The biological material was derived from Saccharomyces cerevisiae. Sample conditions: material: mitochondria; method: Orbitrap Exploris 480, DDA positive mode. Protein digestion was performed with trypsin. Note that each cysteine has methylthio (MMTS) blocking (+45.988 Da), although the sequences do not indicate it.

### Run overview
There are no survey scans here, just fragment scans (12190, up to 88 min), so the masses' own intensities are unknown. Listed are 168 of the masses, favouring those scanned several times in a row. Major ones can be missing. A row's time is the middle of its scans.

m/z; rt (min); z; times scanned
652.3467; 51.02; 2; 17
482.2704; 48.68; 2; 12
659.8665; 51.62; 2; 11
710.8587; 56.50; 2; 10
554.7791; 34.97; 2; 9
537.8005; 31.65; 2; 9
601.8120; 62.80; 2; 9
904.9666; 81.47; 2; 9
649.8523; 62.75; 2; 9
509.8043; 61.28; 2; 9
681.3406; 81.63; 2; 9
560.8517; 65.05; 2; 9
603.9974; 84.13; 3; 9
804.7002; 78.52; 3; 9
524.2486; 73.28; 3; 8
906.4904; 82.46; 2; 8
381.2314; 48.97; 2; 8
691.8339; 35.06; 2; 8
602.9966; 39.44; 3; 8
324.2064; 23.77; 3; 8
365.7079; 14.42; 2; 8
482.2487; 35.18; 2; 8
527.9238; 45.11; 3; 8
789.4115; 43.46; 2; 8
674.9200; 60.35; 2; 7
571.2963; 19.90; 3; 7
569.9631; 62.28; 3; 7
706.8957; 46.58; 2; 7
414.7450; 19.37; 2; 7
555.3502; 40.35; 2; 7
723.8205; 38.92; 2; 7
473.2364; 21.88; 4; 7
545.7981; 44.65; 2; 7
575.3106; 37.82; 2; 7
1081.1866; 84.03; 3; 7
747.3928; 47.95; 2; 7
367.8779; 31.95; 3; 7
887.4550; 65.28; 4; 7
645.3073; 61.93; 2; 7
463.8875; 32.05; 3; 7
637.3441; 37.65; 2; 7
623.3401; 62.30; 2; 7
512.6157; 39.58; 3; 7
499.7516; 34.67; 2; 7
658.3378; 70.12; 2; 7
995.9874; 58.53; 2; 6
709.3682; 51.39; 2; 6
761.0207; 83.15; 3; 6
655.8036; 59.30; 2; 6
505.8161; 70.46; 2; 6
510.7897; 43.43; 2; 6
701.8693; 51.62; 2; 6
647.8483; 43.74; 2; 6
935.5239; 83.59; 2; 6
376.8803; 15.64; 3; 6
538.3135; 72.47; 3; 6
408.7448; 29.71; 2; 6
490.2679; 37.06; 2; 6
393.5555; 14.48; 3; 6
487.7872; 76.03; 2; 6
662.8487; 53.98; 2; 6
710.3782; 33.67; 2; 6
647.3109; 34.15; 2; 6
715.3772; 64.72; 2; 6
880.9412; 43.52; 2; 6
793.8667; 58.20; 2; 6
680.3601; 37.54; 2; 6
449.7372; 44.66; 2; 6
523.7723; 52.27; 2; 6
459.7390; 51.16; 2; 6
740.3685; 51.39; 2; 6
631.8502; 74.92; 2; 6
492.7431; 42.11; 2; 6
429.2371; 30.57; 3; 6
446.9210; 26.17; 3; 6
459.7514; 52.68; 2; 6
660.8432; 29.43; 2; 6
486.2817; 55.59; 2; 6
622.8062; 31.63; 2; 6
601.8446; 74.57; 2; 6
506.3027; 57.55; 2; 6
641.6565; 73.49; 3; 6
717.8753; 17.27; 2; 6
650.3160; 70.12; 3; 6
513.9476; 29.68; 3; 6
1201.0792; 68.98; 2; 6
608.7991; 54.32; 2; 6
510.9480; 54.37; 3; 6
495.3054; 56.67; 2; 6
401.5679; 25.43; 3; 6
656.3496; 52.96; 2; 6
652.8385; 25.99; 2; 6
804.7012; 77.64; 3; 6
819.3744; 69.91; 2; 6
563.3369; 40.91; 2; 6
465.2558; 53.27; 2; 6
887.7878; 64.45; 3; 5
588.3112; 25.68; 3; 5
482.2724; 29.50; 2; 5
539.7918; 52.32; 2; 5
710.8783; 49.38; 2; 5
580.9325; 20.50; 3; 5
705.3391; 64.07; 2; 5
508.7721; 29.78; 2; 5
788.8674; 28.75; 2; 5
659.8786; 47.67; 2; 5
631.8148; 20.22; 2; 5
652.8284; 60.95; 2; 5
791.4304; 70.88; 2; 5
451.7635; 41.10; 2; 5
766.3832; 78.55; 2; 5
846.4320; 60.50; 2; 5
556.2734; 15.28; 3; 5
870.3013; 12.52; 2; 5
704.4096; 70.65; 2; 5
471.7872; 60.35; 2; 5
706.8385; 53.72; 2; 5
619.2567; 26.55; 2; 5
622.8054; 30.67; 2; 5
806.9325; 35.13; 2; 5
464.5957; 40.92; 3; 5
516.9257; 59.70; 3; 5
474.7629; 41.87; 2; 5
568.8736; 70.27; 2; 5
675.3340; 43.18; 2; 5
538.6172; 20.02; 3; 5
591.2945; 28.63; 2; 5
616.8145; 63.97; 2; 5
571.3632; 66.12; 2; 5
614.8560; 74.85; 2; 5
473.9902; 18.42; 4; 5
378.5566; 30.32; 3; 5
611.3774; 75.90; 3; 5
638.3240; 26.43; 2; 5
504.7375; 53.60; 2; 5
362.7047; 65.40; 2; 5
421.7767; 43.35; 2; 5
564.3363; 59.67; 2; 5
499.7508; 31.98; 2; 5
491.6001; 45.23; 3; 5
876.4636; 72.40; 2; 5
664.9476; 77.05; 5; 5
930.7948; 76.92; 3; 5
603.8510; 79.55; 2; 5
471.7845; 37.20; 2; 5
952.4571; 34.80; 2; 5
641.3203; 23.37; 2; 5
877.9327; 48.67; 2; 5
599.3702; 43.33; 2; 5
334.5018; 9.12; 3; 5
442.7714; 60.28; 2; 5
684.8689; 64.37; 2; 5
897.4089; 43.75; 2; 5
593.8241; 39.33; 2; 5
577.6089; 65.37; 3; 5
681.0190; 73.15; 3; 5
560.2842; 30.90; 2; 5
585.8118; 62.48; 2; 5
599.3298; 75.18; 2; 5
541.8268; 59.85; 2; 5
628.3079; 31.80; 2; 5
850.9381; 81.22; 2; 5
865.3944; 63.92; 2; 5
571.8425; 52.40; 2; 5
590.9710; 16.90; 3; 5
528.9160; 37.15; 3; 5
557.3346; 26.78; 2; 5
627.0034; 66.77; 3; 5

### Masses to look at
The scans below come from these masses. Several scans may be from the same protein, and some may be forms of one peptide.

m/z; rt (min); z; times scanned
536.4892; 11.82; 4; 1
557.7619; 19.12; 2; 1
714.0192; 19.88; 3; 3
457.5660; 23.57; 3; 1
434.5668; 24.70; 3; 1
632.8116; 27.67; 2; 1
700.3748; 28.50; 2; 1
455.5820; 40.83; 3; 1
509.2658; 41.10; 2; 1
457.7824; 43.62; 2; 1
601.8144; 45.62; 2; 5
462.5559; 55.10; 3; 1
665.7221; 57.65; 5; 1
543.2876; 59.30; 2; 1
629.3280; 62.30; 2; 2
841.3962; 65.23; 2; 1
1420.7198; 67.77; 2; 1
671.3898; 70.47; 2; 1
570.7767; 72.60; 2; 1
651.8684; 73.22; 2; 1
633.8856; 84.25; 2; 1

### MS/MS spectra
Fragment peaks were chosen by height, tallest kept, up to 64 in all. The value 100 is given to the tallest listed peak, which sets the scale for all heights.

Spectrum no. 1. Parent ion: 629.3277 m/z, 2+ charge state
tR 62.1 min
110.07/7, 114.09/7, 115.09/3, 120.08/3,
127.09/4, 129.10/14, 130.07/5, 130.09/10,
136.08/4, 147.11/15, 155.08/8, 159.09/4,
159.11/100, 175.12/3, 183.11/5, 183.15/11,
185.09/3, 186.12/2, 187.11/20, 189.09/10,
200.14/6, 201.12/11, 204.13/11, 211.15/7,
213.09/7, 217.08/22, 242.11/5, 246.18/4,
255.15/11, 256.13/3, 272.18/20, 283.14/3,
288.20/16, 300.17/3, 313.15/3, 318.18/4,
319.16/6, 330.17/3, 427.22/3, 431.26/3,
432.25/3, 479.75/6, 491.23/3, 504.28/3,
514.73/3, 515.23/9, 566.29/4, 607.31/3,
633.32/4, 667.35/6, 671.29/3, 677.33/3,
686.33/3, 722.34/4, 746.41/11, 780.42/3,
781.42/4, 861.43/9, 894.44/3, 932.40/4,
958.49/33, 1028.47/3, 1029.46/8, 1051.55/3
Assignment: WLPDLETDIR - 0.99
Protein: Vacuolar transporter chaperone 3 complex subunit 3 (VTC3, Q02725) (or a close relative)
Fragment matches:
| m/z | ion |
|---|---|
| 159.09 | immonium W |
| 175.12 | y1 |
| 272.18 | a2 |
| 288.20 | y2 |
| 300.17 | b2 |
| 330.17 | int. TDI |
| 479.75 | y8++ |
| 504.28 | y4 |
| 633.32 | y5 |
| 671.29 | int. PDLETD |
| 746.41 | y6 |
| 861.43 | y7 |
| 958.49 | y8 |

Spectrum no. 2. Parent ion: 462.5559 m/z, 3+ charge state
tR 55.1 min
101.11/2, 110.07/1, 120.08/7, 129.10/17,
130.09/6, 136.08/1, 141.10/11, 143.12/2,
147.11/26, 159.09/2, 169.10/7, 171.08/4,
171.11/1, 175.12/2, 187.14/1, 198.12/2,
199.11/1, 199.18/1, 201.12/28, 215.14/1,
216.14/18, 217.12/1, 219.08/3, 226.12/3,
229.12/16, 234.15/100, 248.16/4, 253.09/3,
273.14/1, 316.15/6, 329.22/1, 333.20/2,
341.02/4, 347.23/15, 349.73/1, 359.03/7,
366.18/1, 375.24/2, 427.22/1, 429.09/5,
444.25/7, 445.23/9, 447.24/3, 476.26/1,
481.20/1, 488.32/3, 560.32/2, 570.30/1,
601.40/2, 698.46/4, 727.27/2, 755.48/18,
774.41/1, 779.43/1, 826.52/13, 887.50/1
Assignment: DMDHLDVINWK - 0.99
Protein: Triacylglycerol lipase 2 (TGL2, P54857)
Fragment matches:
| m/z | ion |
|---|---|
| 101.11 | immonium K |
| 110.07 | immonium H |
| 129.10 | y1-H2O |
| 130.09 | y1-NH3 |
| 147.11 | y1 |
| 159.09 | immonium W |
| 219.08 | a2 |
| 333.20 | y2 |
| 447.24 | y3 |
| 560.32 | y4 |
| 570.30 | y9++ |
| 727.27 | b6 |
| 774.41 | y6 |
| 887.50 | y7 |

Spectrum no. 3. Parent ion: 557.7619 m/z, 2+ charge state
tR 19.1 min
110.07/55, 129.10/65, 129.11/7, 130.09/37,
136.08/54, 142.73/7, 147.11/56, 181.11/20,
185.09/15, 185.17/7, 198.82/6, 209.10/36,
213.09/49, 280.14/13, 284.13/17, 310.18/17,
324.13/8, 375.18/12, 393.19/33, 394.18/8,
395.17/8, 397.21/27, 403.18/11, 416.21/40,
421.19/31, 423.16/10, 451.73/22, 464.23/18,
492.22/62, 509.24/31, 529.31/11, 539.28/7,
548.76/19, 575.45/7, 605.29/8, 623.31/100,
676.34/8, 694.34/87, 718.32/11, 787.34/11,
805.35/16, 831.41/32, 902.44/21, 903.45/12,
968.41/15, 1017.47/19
Assignment: PDAHAPESYK - 0.99
Protein: Protein TED1 (TED1, P40533)
Fragment matches:
| m/z | ion |
|---|---|
| 110.07 | immonium H |
| 129.10 | y1-H2O |
| 130.09 | y1-NH3 |
| 136.08 | immonium Y |
| 147.11 | y1 |
| 181.11 | int. AH-CO |
| 185.09 | a2 |
| 209.10 | int. AH |
| 213.09 | b2 |
| 280.14 | int. AHA |
| 284.13 | b3 |
| 310.18 | y2 |
| 324.13 | int. DAH |
| 393.19 | a4 |
| 394.18 | b8-H2O++ |
| 395.17 | int. DAHA |
| 397.21 | y3 |
| 403.18 | b8++ |
| 416.21 | y7++ |
| 421.19 | b4 |
| 451.73 | y8++ |
| 464.23 | a5 |
| 492.22 | b5 |
| 509.24 | y9++ |
| 548.76 | precursor-H2O++ |
| 605.29 | y5-H2O |
| 623.31 | y5 |
| 676.34 | y6-H2O |
| 694.34 | y6 |
| 718.32 | b7 |
| 787.34 | b8-H2O |
| 805.35 | b8 |
| 831.41 | y7 |
| 902.44 | y8 |
| 968.41 | b9 |
| 1017.47 | y9 |

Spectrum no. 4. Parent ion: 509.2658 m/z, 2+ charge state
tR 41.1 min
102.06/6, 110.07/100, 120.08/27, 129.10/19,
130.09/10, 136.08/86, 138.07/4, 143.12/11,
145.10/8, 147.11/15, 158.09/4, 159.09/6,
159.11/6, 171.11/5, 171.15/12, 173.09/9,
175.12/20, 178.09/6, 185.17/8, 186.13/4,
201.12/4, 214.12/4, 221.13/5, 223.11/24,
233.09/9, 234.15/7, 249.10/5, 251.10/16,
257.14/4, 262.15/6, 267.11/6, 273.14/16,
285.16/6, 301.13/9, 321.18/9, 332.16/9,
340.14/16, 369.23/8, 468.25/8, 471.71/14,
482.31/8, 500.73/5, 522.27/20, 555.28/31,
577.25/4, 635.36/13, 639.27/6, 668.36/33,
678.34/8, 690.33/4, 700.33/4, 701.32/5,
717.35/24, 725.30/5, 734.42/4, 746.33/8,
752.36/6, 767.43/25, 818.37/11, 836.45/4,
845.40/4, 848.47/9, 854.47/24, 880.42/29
Assignment: YSVISFSSK - 0.99
Protein: Sphingosine-1-phosphate lyase (DPL1, Q05567)
Fragment matches:
| m/z | ion |
|---|---|
| 120.08 | immonium F |
| 129.10 | y1-H2O |
| 130.09 | y1-NH3 |
| 136.08 | immonium Y |
| 147.11 | y1 |
| 201.12 | int. IS |
| 223.11 | a2 |
| 233.09 | b2-H2O |
| 234.15 | y2 |
| 251.10 | b2 |
| 321.18 | y3 |
| 332.16 | b3-H2O |
| 468.25 | y4 |
| 555.28 | y5 |
| 668.36 | y6 |
| 767.43 | y7 |
| 854.47 | y8 |

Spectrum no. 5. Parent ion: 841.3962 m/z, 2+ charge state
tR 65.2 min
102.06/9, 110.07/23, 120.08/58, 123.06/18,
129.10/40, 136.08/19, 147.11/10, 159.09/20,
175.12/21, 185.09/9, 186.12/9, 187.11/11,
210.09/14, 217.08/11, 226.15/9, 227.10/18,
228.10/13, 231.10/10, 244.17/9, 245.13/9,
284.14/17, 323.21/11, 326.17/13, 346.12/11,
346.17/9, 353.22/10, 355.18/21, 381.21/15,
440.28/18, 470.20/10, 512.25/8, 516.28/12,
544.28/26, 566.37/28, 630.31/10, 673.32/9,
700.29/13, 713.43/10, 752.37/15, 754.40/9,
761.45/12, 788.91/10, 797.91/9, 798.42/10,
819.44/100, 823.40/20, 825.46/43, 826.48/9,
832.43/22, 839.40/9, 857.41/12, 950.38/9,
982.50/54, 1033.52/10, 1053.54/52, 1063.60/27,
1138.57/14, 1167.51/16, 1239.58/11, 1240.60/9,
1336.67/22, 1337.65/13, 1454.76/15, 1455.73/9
Assignment: TEDPWAYPAALYER - 0.90
Protein: Inclusion body clearance protein IML2 (IML2, P47031)
Fragment matches:
| m/z | ion |
|---|---|
| 102.06 | immonium E |
| 136.08 | immonium Y |
| 159.09 | immonium W |
| 175.12 | y1 |
| 231.10 | b2 |
| 346.12 | b3 |
| 353.22 | int. PAAL |
| 355.18 | int. PWA |
| 470.20 | int. DPWA |
| 700.29 | b6 |
| 819.44 | y7 |
| 982.50 | y8 |
| 1053.54 | y9 |
| 1336.67 | y11 |

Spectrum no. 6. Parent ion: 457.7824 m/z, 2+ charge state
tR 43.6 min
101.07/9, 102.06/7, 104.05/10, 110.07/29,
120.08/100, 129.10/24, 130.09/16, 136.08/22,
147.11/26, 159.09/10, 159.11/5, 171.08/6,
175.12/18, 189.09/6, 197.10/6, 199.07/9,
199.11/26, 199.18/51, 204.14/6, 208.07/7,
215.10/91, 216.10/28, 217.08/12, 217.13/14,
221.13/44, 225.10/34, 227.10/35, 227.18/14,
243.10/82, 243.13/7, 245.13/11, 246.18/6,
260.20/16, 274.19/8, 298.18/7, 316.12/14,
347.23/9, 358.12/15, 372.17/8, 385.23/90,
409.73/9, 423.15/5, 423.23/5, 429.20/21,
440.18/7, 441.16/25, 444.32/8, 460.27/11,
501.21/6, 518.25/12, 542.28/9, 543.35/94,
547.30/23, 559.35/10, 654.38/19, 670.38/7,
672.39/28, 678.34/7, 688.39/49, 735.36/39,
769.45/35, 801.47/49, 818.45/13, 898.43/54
Assignment: ILEDALLK - 0.99
Protein: Inclusion body clearance protein IML2 (IML2, P47031)
Fragment matches:
| m/z | ion |
|---|---|
| 102.06 | immonium E |
| 129.10 | y1-H2O |
| 130.09 | y1-NH3 |
| 147.11 | y1 |
| 199.18 | a2 |
| 227.18 | b2 |
| 260.20 | y2 |
| 444.32 | y4 |
| 542.28 | b5 |
| 559.35 | y5 |
| 670.38 | y6-H2O |
| 688.39 | y6 |
| 801.47 | y7 |

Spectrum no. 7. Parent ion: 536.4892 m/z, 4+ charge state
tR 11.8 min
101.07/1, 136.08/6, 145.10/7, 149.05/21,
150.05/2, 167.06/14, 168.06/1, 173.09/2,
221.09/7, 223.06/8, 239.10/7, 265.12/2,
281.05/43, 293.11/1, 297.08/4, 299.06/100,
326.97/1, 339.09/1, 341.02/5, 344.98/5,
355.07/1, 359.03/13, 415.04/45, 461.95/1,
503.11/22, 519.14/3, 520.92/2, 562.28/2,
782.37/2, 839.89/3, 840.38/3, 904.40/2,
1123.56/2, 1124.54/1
Assignment: TAYEDSESHPQIEEQSHR - 0.90
Protein: Nuclear migration protein NUM1 (NUM1, Q00402)
Fragment matches:
| m/z | ion |
|---|---|
| 101.07 | immonium Q |
| 136.08 | immonium Y |
| 145.10 | a2 |
| 173.09 | b2 |
| 562.28 | y9++ |
| 782.37 | y13++ |
| 839.89 | y14++ |
| 904.40 | y15++ |
| 1123.56 | y9 |

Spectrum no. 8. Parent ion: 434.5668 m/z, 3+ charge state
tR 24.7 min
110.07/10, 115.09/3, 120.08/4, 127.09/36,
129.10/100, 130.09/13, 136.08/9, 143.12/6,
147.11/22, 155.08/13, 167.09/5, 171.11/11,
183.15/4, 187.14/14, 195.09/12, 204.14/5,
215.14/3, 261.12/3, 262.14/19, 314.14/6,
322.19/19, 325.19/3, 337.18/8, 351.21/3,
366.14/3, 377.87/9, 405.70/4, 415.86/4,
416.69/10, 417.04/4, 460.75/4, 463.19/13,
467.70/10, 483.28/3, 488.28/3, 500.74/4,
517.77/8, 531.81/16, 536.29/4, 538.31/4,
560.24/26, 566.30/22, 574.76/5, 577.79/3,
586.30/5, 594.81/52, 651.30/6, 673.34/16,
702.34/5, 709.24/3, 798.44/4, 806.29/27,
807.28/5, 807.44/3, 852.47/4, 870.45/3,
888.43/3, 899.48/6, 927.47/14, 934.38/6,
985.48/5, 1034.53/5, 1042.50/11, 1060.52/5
Assignment: IGPNIRPYEDK - 0.99
Protein: Exocyst complex component SEC3 (SEC3, P33332)
Fragment matches:
| m/z | ion |
|---|---|
| 129.10 | y1-H2O |
| 130.09 | y1-NH3 |
| 136.08 | immonium Y |
| 143.12 | a2 |
| 147.11 | y1 |
| 171.11 | b2 |
| 262.14 | y2 |
| 325.19 | int. PNI |
| 377.87 | y9+++ |
| 460.75 | y7++ |
| 517.77 | y8++ |
| 566.30 | y9++ |
| 594.81 | y10++ |
| 651.30 | y5 |
| 1034.53 | y8 |

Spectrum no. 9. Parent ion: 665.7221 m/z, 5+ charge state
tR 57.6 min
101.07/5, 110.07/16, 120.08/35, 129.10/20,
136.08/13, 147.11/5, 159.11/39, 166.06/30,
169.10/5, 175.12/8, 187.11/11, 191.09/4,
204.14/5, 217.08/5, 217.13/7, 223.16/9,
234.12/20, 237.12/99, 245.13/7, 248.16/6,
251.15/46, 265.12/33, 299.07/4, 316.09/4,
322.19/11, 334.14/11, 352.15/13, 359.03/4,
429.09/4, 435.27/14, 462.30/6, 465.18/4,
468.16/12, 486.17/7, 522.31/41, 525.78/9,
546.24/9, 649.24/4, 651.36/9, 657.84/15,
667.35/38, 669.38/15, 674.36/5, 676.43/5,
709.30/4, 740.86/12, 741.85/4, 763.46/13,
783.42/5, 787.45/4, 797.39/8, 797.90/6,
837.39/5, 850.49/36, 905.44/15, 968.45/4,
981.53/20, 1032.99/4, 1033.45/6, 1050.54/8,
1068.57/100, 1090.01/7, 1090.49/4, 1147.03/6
Assignment: IHPFWDYKPGMPHLHAQEENNNFSIFR - 0.90
Protein: Small ribosomal subunit protein uS5m (MRPS5, P33759)
Fragment matches:
| m/z | ion |
|---|---|
| 101.07 | immonium Q |
| 110.07 | immonium H |
| 120.08 | immonium F |
| 136.08 | immonium Y |
| 175.12 | y1 |
| 223.16 | a2 |
| 251.15 | b2 |
| 322.19 | y2 |
| 435.27 | y3 |
| 522.31 | y4 |
| 546.24 | int. PFWD |
| 669.38 | y5 |
| 709.30 | int. PFWDY |
| 783.42 | y6 |
| 837.39 | int. PFWDYK |
| 968.45 | y16-NH3++ |

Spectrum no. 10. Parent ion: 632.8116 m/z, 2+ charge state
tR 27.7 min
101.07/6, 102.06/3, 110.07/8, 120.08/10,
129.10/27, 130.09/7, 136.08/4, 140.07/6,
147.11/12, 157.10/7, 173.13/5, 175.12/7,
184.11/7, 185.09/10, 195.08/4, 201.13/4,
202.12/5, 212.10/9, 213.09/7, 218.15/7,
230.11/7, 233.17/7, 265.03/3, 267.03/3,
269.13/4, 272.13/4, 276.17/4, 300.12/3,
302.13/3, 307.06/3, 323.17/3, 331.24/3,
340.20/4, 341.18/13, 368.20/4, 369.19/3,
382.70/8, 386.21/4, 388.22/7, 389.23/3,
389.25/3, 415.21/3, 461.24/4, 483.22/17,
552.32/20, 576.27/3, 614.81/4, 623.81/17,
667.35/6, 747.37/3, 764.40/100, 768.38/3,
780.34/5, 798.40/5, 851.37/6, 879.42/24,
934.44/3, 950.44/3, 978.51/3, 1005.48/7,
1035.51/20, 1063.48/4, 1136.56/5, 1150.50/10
Assignment: QTGVDPDYITR - 0.99
Protein: Small ribosomal subunit protein uS5m (MRPS5, P33759)
Fragment matches:
| m/z | ion |
|---|---|
| 101.07 | a1 |
| 129.10 | int. GV-CO |
| 136.08 | immonium Y |
| 157.10 | int. GV |
| 175.12 | y1 |
| 202.12 | a2 |
| 212.10 | b2-H2O |
| 213.09 | b2-NH3 |
| 230.11 | b2 |
| 269.13 | b3-H2O |
| 272.13 | int. GVD |
| 276.17 | y2 |
| 368.20 | b4-H2O |
| 382.70 | y6++ |
| 389.25 | y3 |
| 483.22 | b5-H2O |
| 552.32 | y4 |
| 623.81 | precursor-H2O++ |
| 667.35 | y5 |
| 747.37 | y6-NH3 |
| 764.40 | y6 |
| 879.42 | y7 |
| 978.51 | y8 |
| 1035.51 | y9 |
| 1136.56 | y10 |

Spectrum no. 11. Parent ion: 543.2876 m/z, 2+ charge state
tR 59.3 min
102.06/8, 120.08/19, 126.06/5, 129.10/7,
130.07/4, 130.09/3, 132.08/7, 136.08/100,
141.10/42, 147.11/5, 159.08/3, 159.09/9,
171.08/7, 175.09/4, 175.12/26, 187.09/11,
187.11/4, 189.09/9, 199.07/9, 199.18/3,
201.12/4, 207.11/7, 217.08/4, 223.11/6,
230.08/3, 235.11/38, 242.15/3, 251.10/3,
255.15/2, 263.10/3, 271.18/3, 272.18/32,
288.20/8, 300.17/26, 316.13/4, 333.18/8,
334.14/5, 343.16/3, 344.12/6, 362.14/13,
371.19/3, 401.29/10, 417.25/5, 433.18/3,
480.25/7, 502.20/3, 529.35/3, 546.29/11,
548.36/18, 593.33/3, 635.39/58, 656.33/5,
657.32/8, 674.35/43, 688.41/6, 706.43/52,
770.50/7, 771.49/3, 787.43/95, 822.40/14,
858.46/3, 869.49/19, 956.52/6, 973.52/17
Assignment: ESYASFLLR - 0.99
Protein: Exocyst complex component SEC3 (SEC3, P33332)
Fragment matches:
| m/z | ion |
|---|---|
| 102.06 | a1 |
| 120.08 | immonium F |
| 136.08 | immonium Y |
| 159.08 | int. AS |
| 175.12 | y1 |
| 189.09 | a2 |
| 199.07 | b2-H2O |
| 207.11 | int. YA-CO |
| 217.08 | b2 |
| 223.11 | int. SY-CO |
| 235.11 | int. YA |
| 251.10 | int. SY |
| 271.18 | y2-NH3 |
| 288.20 | y2 |
| 362.14 | b3-H2O |
| 401.29 | y3 |
| 433.18 | b4-H2O |
| 548.36 | y4 |
| 635.39 | y5 |
| 688.41 | y6-H2O |
| 706.43 | y6 |
| 869.49 | y7 |
| 956.52 | y8 |
Likely interfering peptide: LWIQELER (2+, m/z 543.80): b2 300.17, y3 417.25, y4 546.29, y5 674.35, y6 787.43, y7 973.52

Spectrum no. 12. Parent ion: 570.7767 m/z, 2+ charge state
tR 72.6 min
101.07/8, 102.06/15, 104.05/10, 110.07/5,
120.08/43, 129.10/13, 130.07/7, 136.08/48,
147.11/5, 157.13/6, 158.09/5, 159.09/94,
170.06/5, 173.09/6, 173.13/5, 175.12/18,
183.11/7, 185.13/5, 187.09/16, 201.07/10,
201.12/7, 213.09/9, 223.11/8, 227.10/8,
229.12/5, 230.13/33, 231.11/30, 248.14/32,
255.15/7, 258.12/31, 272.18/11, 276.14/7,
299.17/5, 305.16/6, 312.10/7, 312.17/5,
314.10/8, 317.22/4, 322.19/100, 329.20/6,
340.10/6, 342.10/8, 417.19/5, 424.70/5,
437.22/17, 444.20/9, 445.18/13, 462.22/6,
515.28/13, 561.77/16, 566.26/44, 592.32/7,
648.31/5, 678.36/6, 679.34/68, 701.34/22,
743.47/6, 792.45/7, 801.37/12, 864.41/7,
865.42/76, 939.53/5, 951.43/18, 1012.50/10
Assignment: QFWLEDFR - 0.99
Protein: Heme-binding protein HMX1 (HMX1, P32339)
Fragment matches:
| m/z | ion |
|---|---|
| 101.07 | a1 |
| 102.06 | immonium E |
| 120.08 | immonium F |
| 158.09 | y1-NH3 |
| 159.09 | immonium W |
| 175.12 | y1 |
| 248.14 | a2 |
| 258.12 | b2-H2O |
| 276.14 | b2 |
| 305.16 | y2-NH3 |
| 322.19 | y2 |
| 424.70 | y6-NH3++ |
| 437.22 | y3 |
| 444.20 | b3-H2O |
| 445.18 | b3-NH3 |
| 462.22 | b3 |
| 561.77 | precursor-H2O++ |
| 566.26 | y4 |
| 679.34 | y5 |
| 801.37 | b6-H2O |
| 865.42 | y6 |
| 1012.50 | y7 |

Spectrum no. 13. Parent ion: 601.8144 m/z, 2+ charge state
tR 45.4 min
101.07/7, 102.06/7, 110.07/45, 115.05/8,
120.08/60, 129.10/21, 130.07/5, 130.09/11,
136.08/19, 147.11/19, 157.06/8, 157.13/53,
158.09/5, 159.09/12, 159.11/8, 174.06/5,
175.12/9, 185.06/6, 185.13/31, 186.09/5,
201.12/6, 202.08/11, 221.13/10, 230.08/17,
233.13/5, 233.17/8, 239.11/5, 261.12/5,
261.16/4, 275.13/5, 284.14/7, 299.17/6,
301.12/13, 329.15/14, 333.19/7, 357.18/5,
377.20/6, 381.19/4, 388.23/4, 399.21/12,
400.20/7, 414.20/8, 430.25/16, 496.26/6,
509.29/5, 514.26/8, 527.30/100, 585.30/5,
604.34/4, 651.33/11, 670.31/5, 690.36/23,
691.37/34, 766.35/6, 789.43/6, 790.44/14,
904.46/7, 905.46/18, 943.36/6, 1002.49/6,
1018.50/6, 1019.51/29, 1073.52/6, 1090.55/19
Assignment: LANDVYPPWK - 0.99
Protein: Vacuolar transporter chaperone 3 complex subunit 3 (VTC3, Q02725)
Fragment matches:
| m/z | ion |
|---|---|
| 129.10 | y1-H2O |
| 130.09 | y1-NH3 |
| 136.08 | immonium Y |
| 147.11 | y1 |
| 157.13 | a2 |
| 159.09 | immonium W |
| 185.13 | b2 |
| 299.17 | b3 |
| 301.12 | int. AND |
| 329.15 | int. NDV |
| 333.19 | y2 |
| 381.19 | int. PPW |
| 414.20 | b4 |
| 430.25 | y3 |
| 509.29 | y4-H2O |
| 527.30 | y4 |
| 690.36 | y5 |
| 789.43 | y6 |
| 904.46 | y7 |
| 1018.50 | y8 |

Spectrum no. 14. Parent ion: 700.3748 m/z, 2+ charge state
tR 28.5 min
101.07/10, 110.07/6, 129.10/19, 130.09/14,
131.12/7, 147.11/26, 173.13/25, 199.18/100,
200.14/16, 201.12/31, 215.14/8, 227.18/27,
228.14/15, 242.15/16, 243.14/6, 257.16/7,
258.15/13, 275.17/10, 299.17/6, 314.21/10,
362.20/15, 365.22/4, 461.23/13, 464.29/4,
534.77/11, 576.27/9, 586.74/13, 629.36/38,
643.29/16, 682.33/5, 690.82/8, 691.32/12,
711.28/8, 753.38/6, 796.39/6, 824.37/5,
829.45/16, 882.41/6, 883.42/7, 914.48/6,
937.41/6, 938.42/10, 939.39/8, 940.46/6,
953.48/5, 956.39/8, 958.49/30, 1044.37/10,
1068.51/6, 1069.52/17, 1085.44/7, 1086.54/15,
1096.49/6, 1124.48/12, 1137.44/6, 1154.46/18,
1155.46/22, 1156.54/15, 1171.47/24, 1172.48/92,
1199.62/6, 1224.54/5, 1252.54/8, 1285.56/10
Assignment: SIIQEEAPAVSQK - 0.99
Protein: Exocyst complex component SEC3 (SEC3, P33332)
Fragment matches:
| m/z | ion |
|---|---|
| 101.07 | immonium Q |
| 129.10 | y1-H2O |
| 130.09 | y1-NH3 |
| 147.11 | y1 |
| 173.13 | a2 |
| 201.12 | b2 |
| 257.16 | y2-H2O |
| 258.15 | y2-NH3 |
| 275.17 | y2 |
| 314.21 | b3 |
| 362.20 | y3 |
| 534.77 | y10-H2O++ |
| 629.36 | y6 |
| 753.38 | b7-H2O |
| 829.45 | y8 |
| 958.49 | y9 |
| 1069.52 | y10-NH3 |
| 1086.54 | y10 |
| 1199.62 | y11 |

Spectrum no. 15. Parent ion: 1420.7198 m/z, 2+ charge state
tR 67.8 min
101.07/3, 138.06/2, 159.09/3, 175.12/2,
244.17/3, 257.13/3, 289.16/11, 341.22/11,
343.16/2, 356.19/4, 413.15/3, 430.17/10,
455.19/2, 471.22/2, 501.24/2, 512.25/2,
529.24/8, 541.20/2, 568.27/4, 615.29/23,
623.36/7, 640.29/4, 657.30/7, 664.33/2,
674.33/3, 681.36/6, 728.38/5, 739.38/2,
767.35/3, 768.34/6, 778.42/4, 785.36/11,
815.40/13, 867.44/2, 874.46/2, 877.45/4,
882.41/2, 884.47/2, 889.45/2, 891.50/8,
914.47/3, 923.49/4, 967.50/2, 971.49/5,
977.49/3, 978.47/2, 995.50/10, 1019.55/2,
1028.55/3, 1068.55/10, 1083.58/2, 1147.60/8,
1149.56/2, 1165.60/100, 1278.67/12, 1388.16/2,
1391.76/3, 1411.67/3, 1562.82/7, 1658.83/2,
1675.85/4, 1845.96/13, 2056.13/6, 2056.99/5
Assignment: WDQVQQPLPGEGNILPPGVSLPNDGGR - 0.99
Protein: Small ribosomal subunit protein uS5m (MRPS5, P33759)
Fragment matches:
| m/z | ion |
|---|---|
| 101.07 | immonium Q |
| 159.09 | immonium W |
| 175.12 | y1 |
| 257.13 | int. QQ |
| 289.16 | y3 |
| 341.22 | int. NIL |
| 343.16 | int. DQV |
| 356.19 | int. QVQ |
| 413.15 | b3-NH3 |
| 430.17 | b3 |
| 455.19 | int. PGEGN |
| 471.22 | int. DQVQ |
| 529.24 | b4 |
| 568.27 | int. PGEGNI |
| 615.29 | y6 |
| 657.30 | b5 |
| 728.38 | y7 |
| 767.35 | b6-H2O |
| 768.34 | b6-NH3 |
| 785.36 | b6 |
| 815.40 | y8 |
| 882.41 | b7 |
| 914.47 | y9 |
| 923.49 | y19++ |
| 967.50 | a8 |
| 971.49 | y10 |
| 977.49 | b8-H2O |
| 978.47 | b8-NH3 |
| 995.50 | b8 |
| 1019.55 | y21-H2O++ |
| 1028.55 | y21++ |
| 1068.55 | y11 |
| 1083.58 | y22-H2O++ |
| 1147.60 | y12-H2O |
| 1165.60 | y12 |
| 1278.67 | y13 |
| 1391.76 | y14 |
| 1562.82 | y16 |
| 1658.83 | b15-NH3 |
| 1675.85 | b15 |
| 1845.96 | y19 |

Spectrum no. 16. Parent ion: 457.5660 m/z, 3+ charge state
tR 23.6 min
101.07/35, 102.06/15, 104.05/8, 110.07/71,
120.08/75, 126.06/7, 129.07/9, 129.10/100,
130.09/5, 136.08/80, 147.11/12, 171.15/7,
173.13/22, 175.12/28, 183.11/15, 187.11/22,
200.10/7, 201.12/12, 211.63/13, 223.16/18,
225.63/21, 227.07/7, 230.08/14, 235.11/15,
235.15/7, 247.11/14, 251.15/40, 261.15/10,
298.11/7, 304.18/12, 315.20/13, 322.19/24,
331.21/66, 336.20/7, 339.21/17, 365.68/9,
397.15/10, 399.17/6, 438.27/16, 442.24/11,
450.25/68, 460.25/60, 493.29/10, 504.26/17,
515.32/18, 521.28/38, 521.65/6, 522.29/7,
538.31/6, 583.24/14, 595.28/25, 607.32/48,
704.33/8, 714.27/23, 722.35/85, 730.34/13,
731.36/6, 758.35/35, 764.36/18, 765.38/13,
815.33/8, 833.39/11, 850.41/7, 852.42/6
Assignment: no confident match

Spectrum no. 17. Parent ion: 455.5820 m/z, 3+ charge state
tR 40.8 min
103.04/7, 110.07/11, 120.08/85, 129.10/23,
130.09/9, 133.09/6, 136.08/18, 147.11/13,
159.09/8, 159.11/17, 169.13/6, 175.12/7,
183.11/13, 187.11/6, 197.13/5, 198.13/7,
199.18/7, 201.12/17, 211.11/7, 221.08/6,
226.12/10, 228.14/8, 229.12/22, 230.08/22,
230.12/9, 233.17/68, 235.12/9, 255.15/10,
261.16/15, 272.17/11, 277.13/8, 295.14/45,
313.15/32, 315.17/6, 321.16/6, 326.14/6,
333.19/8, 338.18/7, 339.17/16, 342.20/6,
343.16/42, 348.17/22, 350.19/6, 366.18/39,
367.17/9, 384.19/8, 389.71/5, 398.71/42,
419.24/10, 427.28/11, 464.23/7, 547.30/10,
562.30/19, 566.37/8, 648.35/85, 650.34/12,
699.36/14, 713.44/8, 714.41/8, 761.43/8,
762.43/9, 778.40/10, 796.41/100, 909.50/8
Assignment: LNDLIPHTQWK - 0.99
Protein: Sphingosine-1-phosphate lyase (DPL1, Q05567)
Fragment matches:
| m/z | ion |
|---|---|
| 110.07 | immonium H |
| 129.10 | y1-H2O |
| 130.09 | y1-NH3 |
| 147.11 | y1 |
| 159.09 | immonium W |
| 211.11 | b2-NH3 |
| 228.14 | b2 |
| 315.17 | a3 |
| 326.14 | b3-NH3 |
| 333.19 | y2 |
| 343.16 | b3 |
| 350.19 | y5++ |
| 367.17 | int. HTQ |
| 389.71 | y6-H2O++ |
| 398.71 | y6++ |
| 464.23 | int. PHTQ |
| 562.30 | y4 |
| 699.36 | y5 |
| 778.40 | y6-H2O |
| 796.41 | y6 |
| 909.50 | y7 |
Likely interfering peptide: FITQFPR (2+, m/z 454.75): y1 175.12, b2 261.16, y2 272.17, y3 419.24, y4 547.30, y5 648.35, y6 761.43

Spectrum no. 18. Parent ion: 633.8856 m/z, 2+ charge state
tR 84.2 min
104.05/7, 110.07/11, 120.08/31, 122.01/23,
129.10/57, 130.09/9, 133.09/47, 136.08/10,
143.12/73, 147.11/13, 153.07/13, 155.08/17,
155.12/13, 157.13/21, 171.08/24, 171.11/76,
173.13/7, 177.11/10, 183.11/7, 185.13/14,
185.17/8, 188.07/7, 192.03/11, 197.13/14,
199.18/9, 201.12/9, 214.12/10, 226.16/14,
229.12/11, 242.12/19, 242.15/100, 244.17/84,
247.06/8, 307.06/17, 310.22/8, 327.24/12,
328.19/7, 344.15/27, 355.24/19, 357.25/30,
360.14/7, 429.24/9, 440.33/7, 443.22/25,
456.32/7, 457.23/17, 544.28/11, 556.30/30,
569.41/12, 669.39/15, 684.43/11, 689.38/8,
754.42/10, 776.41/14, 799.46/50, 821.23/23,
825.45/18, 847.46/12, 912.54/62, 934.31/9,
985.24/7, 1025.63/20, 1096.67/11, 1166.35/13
Assignment: GLALLDDIVLPK - 0.99
Protein: Inclusion body clearance protein IML2 (IML2, P47031)
Fragment matches:
| m/z | ion |
|---|---|
| 129.10 | y1-H2O |
| 130.09 | y1-NH3 |
| 143.12 | a2 |
| 147.11 | y1 |
| 157.13 | int. LA-CO |
| 171.11 | b2 |
| 185.13 | int. LA |
| 201.12 | int. LD-CO |
| 226.16 | y2-H2O |
| 229.12 | int. LD |
| 242.15 | b3 |
| 244.17 | y2 |
| 310.22 | int. VLP |
| 327.24 | a4 |
| 328.19 | int. DIV |
| 344.15 | int. LDD |
| 355.24 | b4 |
| 357.25 | y3 |
| 443.22 | int. DDIV |
| 456.32 | y4 |
| 457.23 | int. LLDD |
| 569.41 | y5 |
| 684.43 | y6 |
| 799.46 | y7 |
| 912.54 | y8 |
| 1025.63 | y9 |
| 1096.67 | y10 |

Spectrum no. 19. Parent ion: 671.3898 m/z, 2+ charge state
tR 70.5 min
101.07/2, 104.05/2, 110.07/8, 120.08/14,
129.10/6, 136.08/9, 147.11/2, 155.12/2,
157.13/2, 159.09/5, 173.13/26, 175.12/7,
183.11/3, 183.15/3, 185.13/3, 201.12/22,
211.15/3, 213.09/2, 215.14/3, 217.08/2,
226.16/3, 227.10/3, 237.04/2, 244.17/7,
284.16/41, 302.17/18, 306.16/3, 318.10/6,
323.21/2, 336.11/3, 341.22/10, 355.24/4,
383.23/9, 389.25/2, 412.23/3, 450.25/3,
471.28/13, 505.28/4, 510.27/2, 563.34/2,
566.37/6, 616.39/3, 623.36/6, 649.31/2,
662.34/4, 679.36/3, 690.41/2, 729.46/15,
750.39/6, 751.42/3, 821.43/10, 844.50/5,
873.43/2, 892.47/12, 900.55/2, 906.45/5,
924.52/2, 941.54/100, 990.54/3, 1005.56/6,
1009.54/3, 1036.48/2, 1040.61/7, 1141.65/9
Assignment: SLTVPDLNLLTR - 0.99
Protein: Membrane-anchored lipid-binding protein LAM1 (LAM1, P38851)
Fragment matches:
| m/z | ion |
|---|---|
| 173.13 | a2 |
| 175.12 | y1 |
| 183.11 | b2-H2O |
| 201.12 | b2 |
| 213.09 | int. PD |
| 215.14 | int. LT |
| 284.16 | b3-H2O |
| 302.17 | b3 |
| 341.22 | int. LNL |
| 383.23 | b4-H2O |
| 389.25 | y3 |
| 471.28 | y8++ |
| 616.39 | y5 |
| 729.46 | y6 |
| 844.50 | y7 |
| 924.52 | y8-NH3 |
| 941.54 | y8 |
| 1040.61 | y9 |
| 1141.65 | y10 |

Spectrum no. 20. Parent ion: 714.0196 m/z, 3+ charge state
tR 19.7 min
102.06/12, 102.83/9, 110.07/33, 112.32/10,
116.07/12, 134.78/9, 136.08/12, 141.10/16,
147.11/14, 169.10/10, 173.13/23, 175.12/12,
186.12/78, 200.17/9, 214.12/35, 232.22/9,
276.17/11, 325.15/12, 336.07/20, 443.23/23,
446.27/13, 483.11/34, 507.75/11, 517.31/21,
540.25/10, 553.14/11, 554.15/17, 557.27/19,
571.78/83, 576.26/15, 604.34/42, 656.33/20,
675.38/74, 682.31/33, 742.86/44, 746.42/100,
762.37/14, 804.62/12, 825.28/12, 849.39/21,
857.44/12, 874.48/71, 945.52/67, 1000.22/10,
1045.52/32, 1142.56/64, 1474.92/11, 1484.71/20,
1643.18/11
Assignment: NVSQGAVPSSAPPVSGGNYSHK - 0.90
Protein: Exocyst complex component SEC3 (SEC3, P33332)
Fragment matches:
| m/z | ion |
|---|---|
| 110.07 | immonium H |
| 136.08 | immonium Y |
| 147.11 | y1 |
| 186.12 | a2 |
| 214.12 | b2 |
| 557.27 | b6 |
| 571.78 | y11++ |
| 656.33 | b7 |
| 742.86 | y15++ |
| 849.39 | y8 |
| 1045.52 | y10 |
| 1142.56 | y11 |
| 1484.71 | y15 |

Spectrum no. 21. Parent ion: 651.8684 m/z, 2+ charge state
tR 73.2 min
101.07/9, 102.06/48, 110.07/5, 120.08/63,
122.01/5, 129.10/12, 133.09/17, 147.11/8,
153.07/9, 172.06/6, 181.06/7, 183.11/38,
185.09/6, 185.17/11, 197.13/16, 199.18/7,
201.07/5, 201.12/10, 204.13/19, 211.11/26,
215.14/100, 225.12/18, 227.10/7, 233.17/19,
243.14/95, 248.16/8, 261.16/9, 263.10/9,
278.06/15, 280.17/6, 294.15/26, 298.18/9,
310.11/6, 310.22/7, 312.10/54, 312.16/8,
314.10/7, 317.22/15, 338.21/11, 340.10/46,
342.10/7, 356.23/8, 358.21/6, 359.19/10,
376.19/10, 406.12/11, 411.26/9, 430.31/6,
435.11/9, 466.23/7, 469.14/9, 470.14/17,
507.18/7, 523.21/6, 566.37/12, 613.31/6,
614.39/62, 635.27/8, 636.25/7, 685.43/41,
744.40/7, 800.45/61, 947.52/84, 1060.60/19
Assignment: ELIFDAPSLLGK - 0.99
Protein: Inclusion body clearance protein IML2 (IML2, P47031)
Fragment matches:
| m/z | ion |
|---|---|
| 102.06 | a1 |
| 120.08 | immonium F |
| 129.10 | y1-H2O |
| 147.11 | y1 |
| 183.11 | int. SL-H2O |
| 185.09 | int. PS |
| 201.12 | int. SL |
| 204.13 | y2 |
| 215.14 | a2 |
| 225.12 | b2-H2O |
| 233.17 | int. IF-CO |
| 243.14 | b2 |
| 261.16 | int. IF |
| 263.10 | int. FD |
| 280.17 | int. PSL-H2O |
| 298.18 | int. PSL |
| 317.22 | y3 |
| 338.21 | b3-H2O |
| 376.19 | int. IFD |
| 411.26 | int. PSLL |
| 430.31 | y4 |
| 614.39 | y6 |
| 685.43 | y7 |
| 800.45 | y8 |
| 947.52 | y9 |
| 1060.60 | y10 |

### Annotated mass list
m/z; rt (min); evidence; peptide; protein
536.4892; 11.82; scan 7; TAYEDSESHPQIEEQSHR; NUM1
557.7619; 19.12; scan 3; PDAHAPESYK; TED1
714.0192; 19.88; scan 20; NVSQGAVPSSAPPVSGGNYSHK; SEC3
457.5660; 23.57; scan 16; unassigned; -
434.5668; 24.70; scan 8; IGPNIRPYEDK; SEC3
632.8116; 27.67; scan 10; QTGVDPDYITR; MRPS5
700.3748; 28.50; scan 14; SIIQEEAPAVSQK; SEC3
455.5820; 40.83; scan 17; LNDLIPHTQWK; DPL1
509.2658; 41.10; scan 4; YSVISFSSK; DPL1
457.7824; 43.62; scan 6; ILEDALLK; IML2
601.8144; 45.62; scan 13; LANDVYPPWK; VTC3
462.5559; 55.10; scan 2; DMDHLDVINWK; TGL2
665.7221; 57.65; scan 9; IHPFWDYKPGMPHLHAQEENNNFSIFR; MRPS5
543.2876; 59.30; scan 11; ESYASFLLR; SEC3
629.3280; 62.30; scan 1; WLPDLETDIR; VTC3 (or a close relative)
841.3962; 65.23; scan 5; TEDPWAYPAALYER; IML2
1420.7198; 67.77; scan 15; WDQVQQPLPGEGNILPPGVSLPNDGGR; MRPS5
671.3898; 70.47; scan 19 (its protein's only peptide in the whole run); SLTVPDLNLLTR; LAM1 (rests on one peptide)
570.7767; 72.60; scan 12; QFWLEDFR; HMX1
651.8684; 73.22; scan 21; ELIFDAPSLLGK; IML2
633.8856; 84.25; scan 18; GLALLDDIVLPK; IML2

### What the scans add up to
- Scans 1 and 13: 2 peptides of Vacuolar transporter chaperone 3 complex subunit 3 (VTC3, Q02725). These scans cover residues 7-16 and 549-558 of its 835 residues. 1 of the peptides could also come from a close relative.
- Scans 4 and 17: 2 peptides of Sphingosine-1-phosphate lyase (DPL1, Q05567). These scans cover residues 155-165 and 476-484 of its 589 residues.
- Scans 5, 6, 18 and 21: 4 peptides of Inclusion body clearance protein IML2 (IML2, P47031). These scans cover residues 401-408, 526-537, 640-651 and 666-679 of its 731 residues.
- Scans 8, 11, 14 and 20: 4 peptides of Exocyst complex component SEC3 (SEC3, P33332). These scans cover residues 41-62, 584-596, 670-680 and 1201-1209 of its 1336 residues.
- Scans 9, 10 and 15: 3 peptides of Small ribosomal subunit protein uS5m (MRPS5, P33759). These scans cover residues 65-118 and 132-142 of its 307 residues.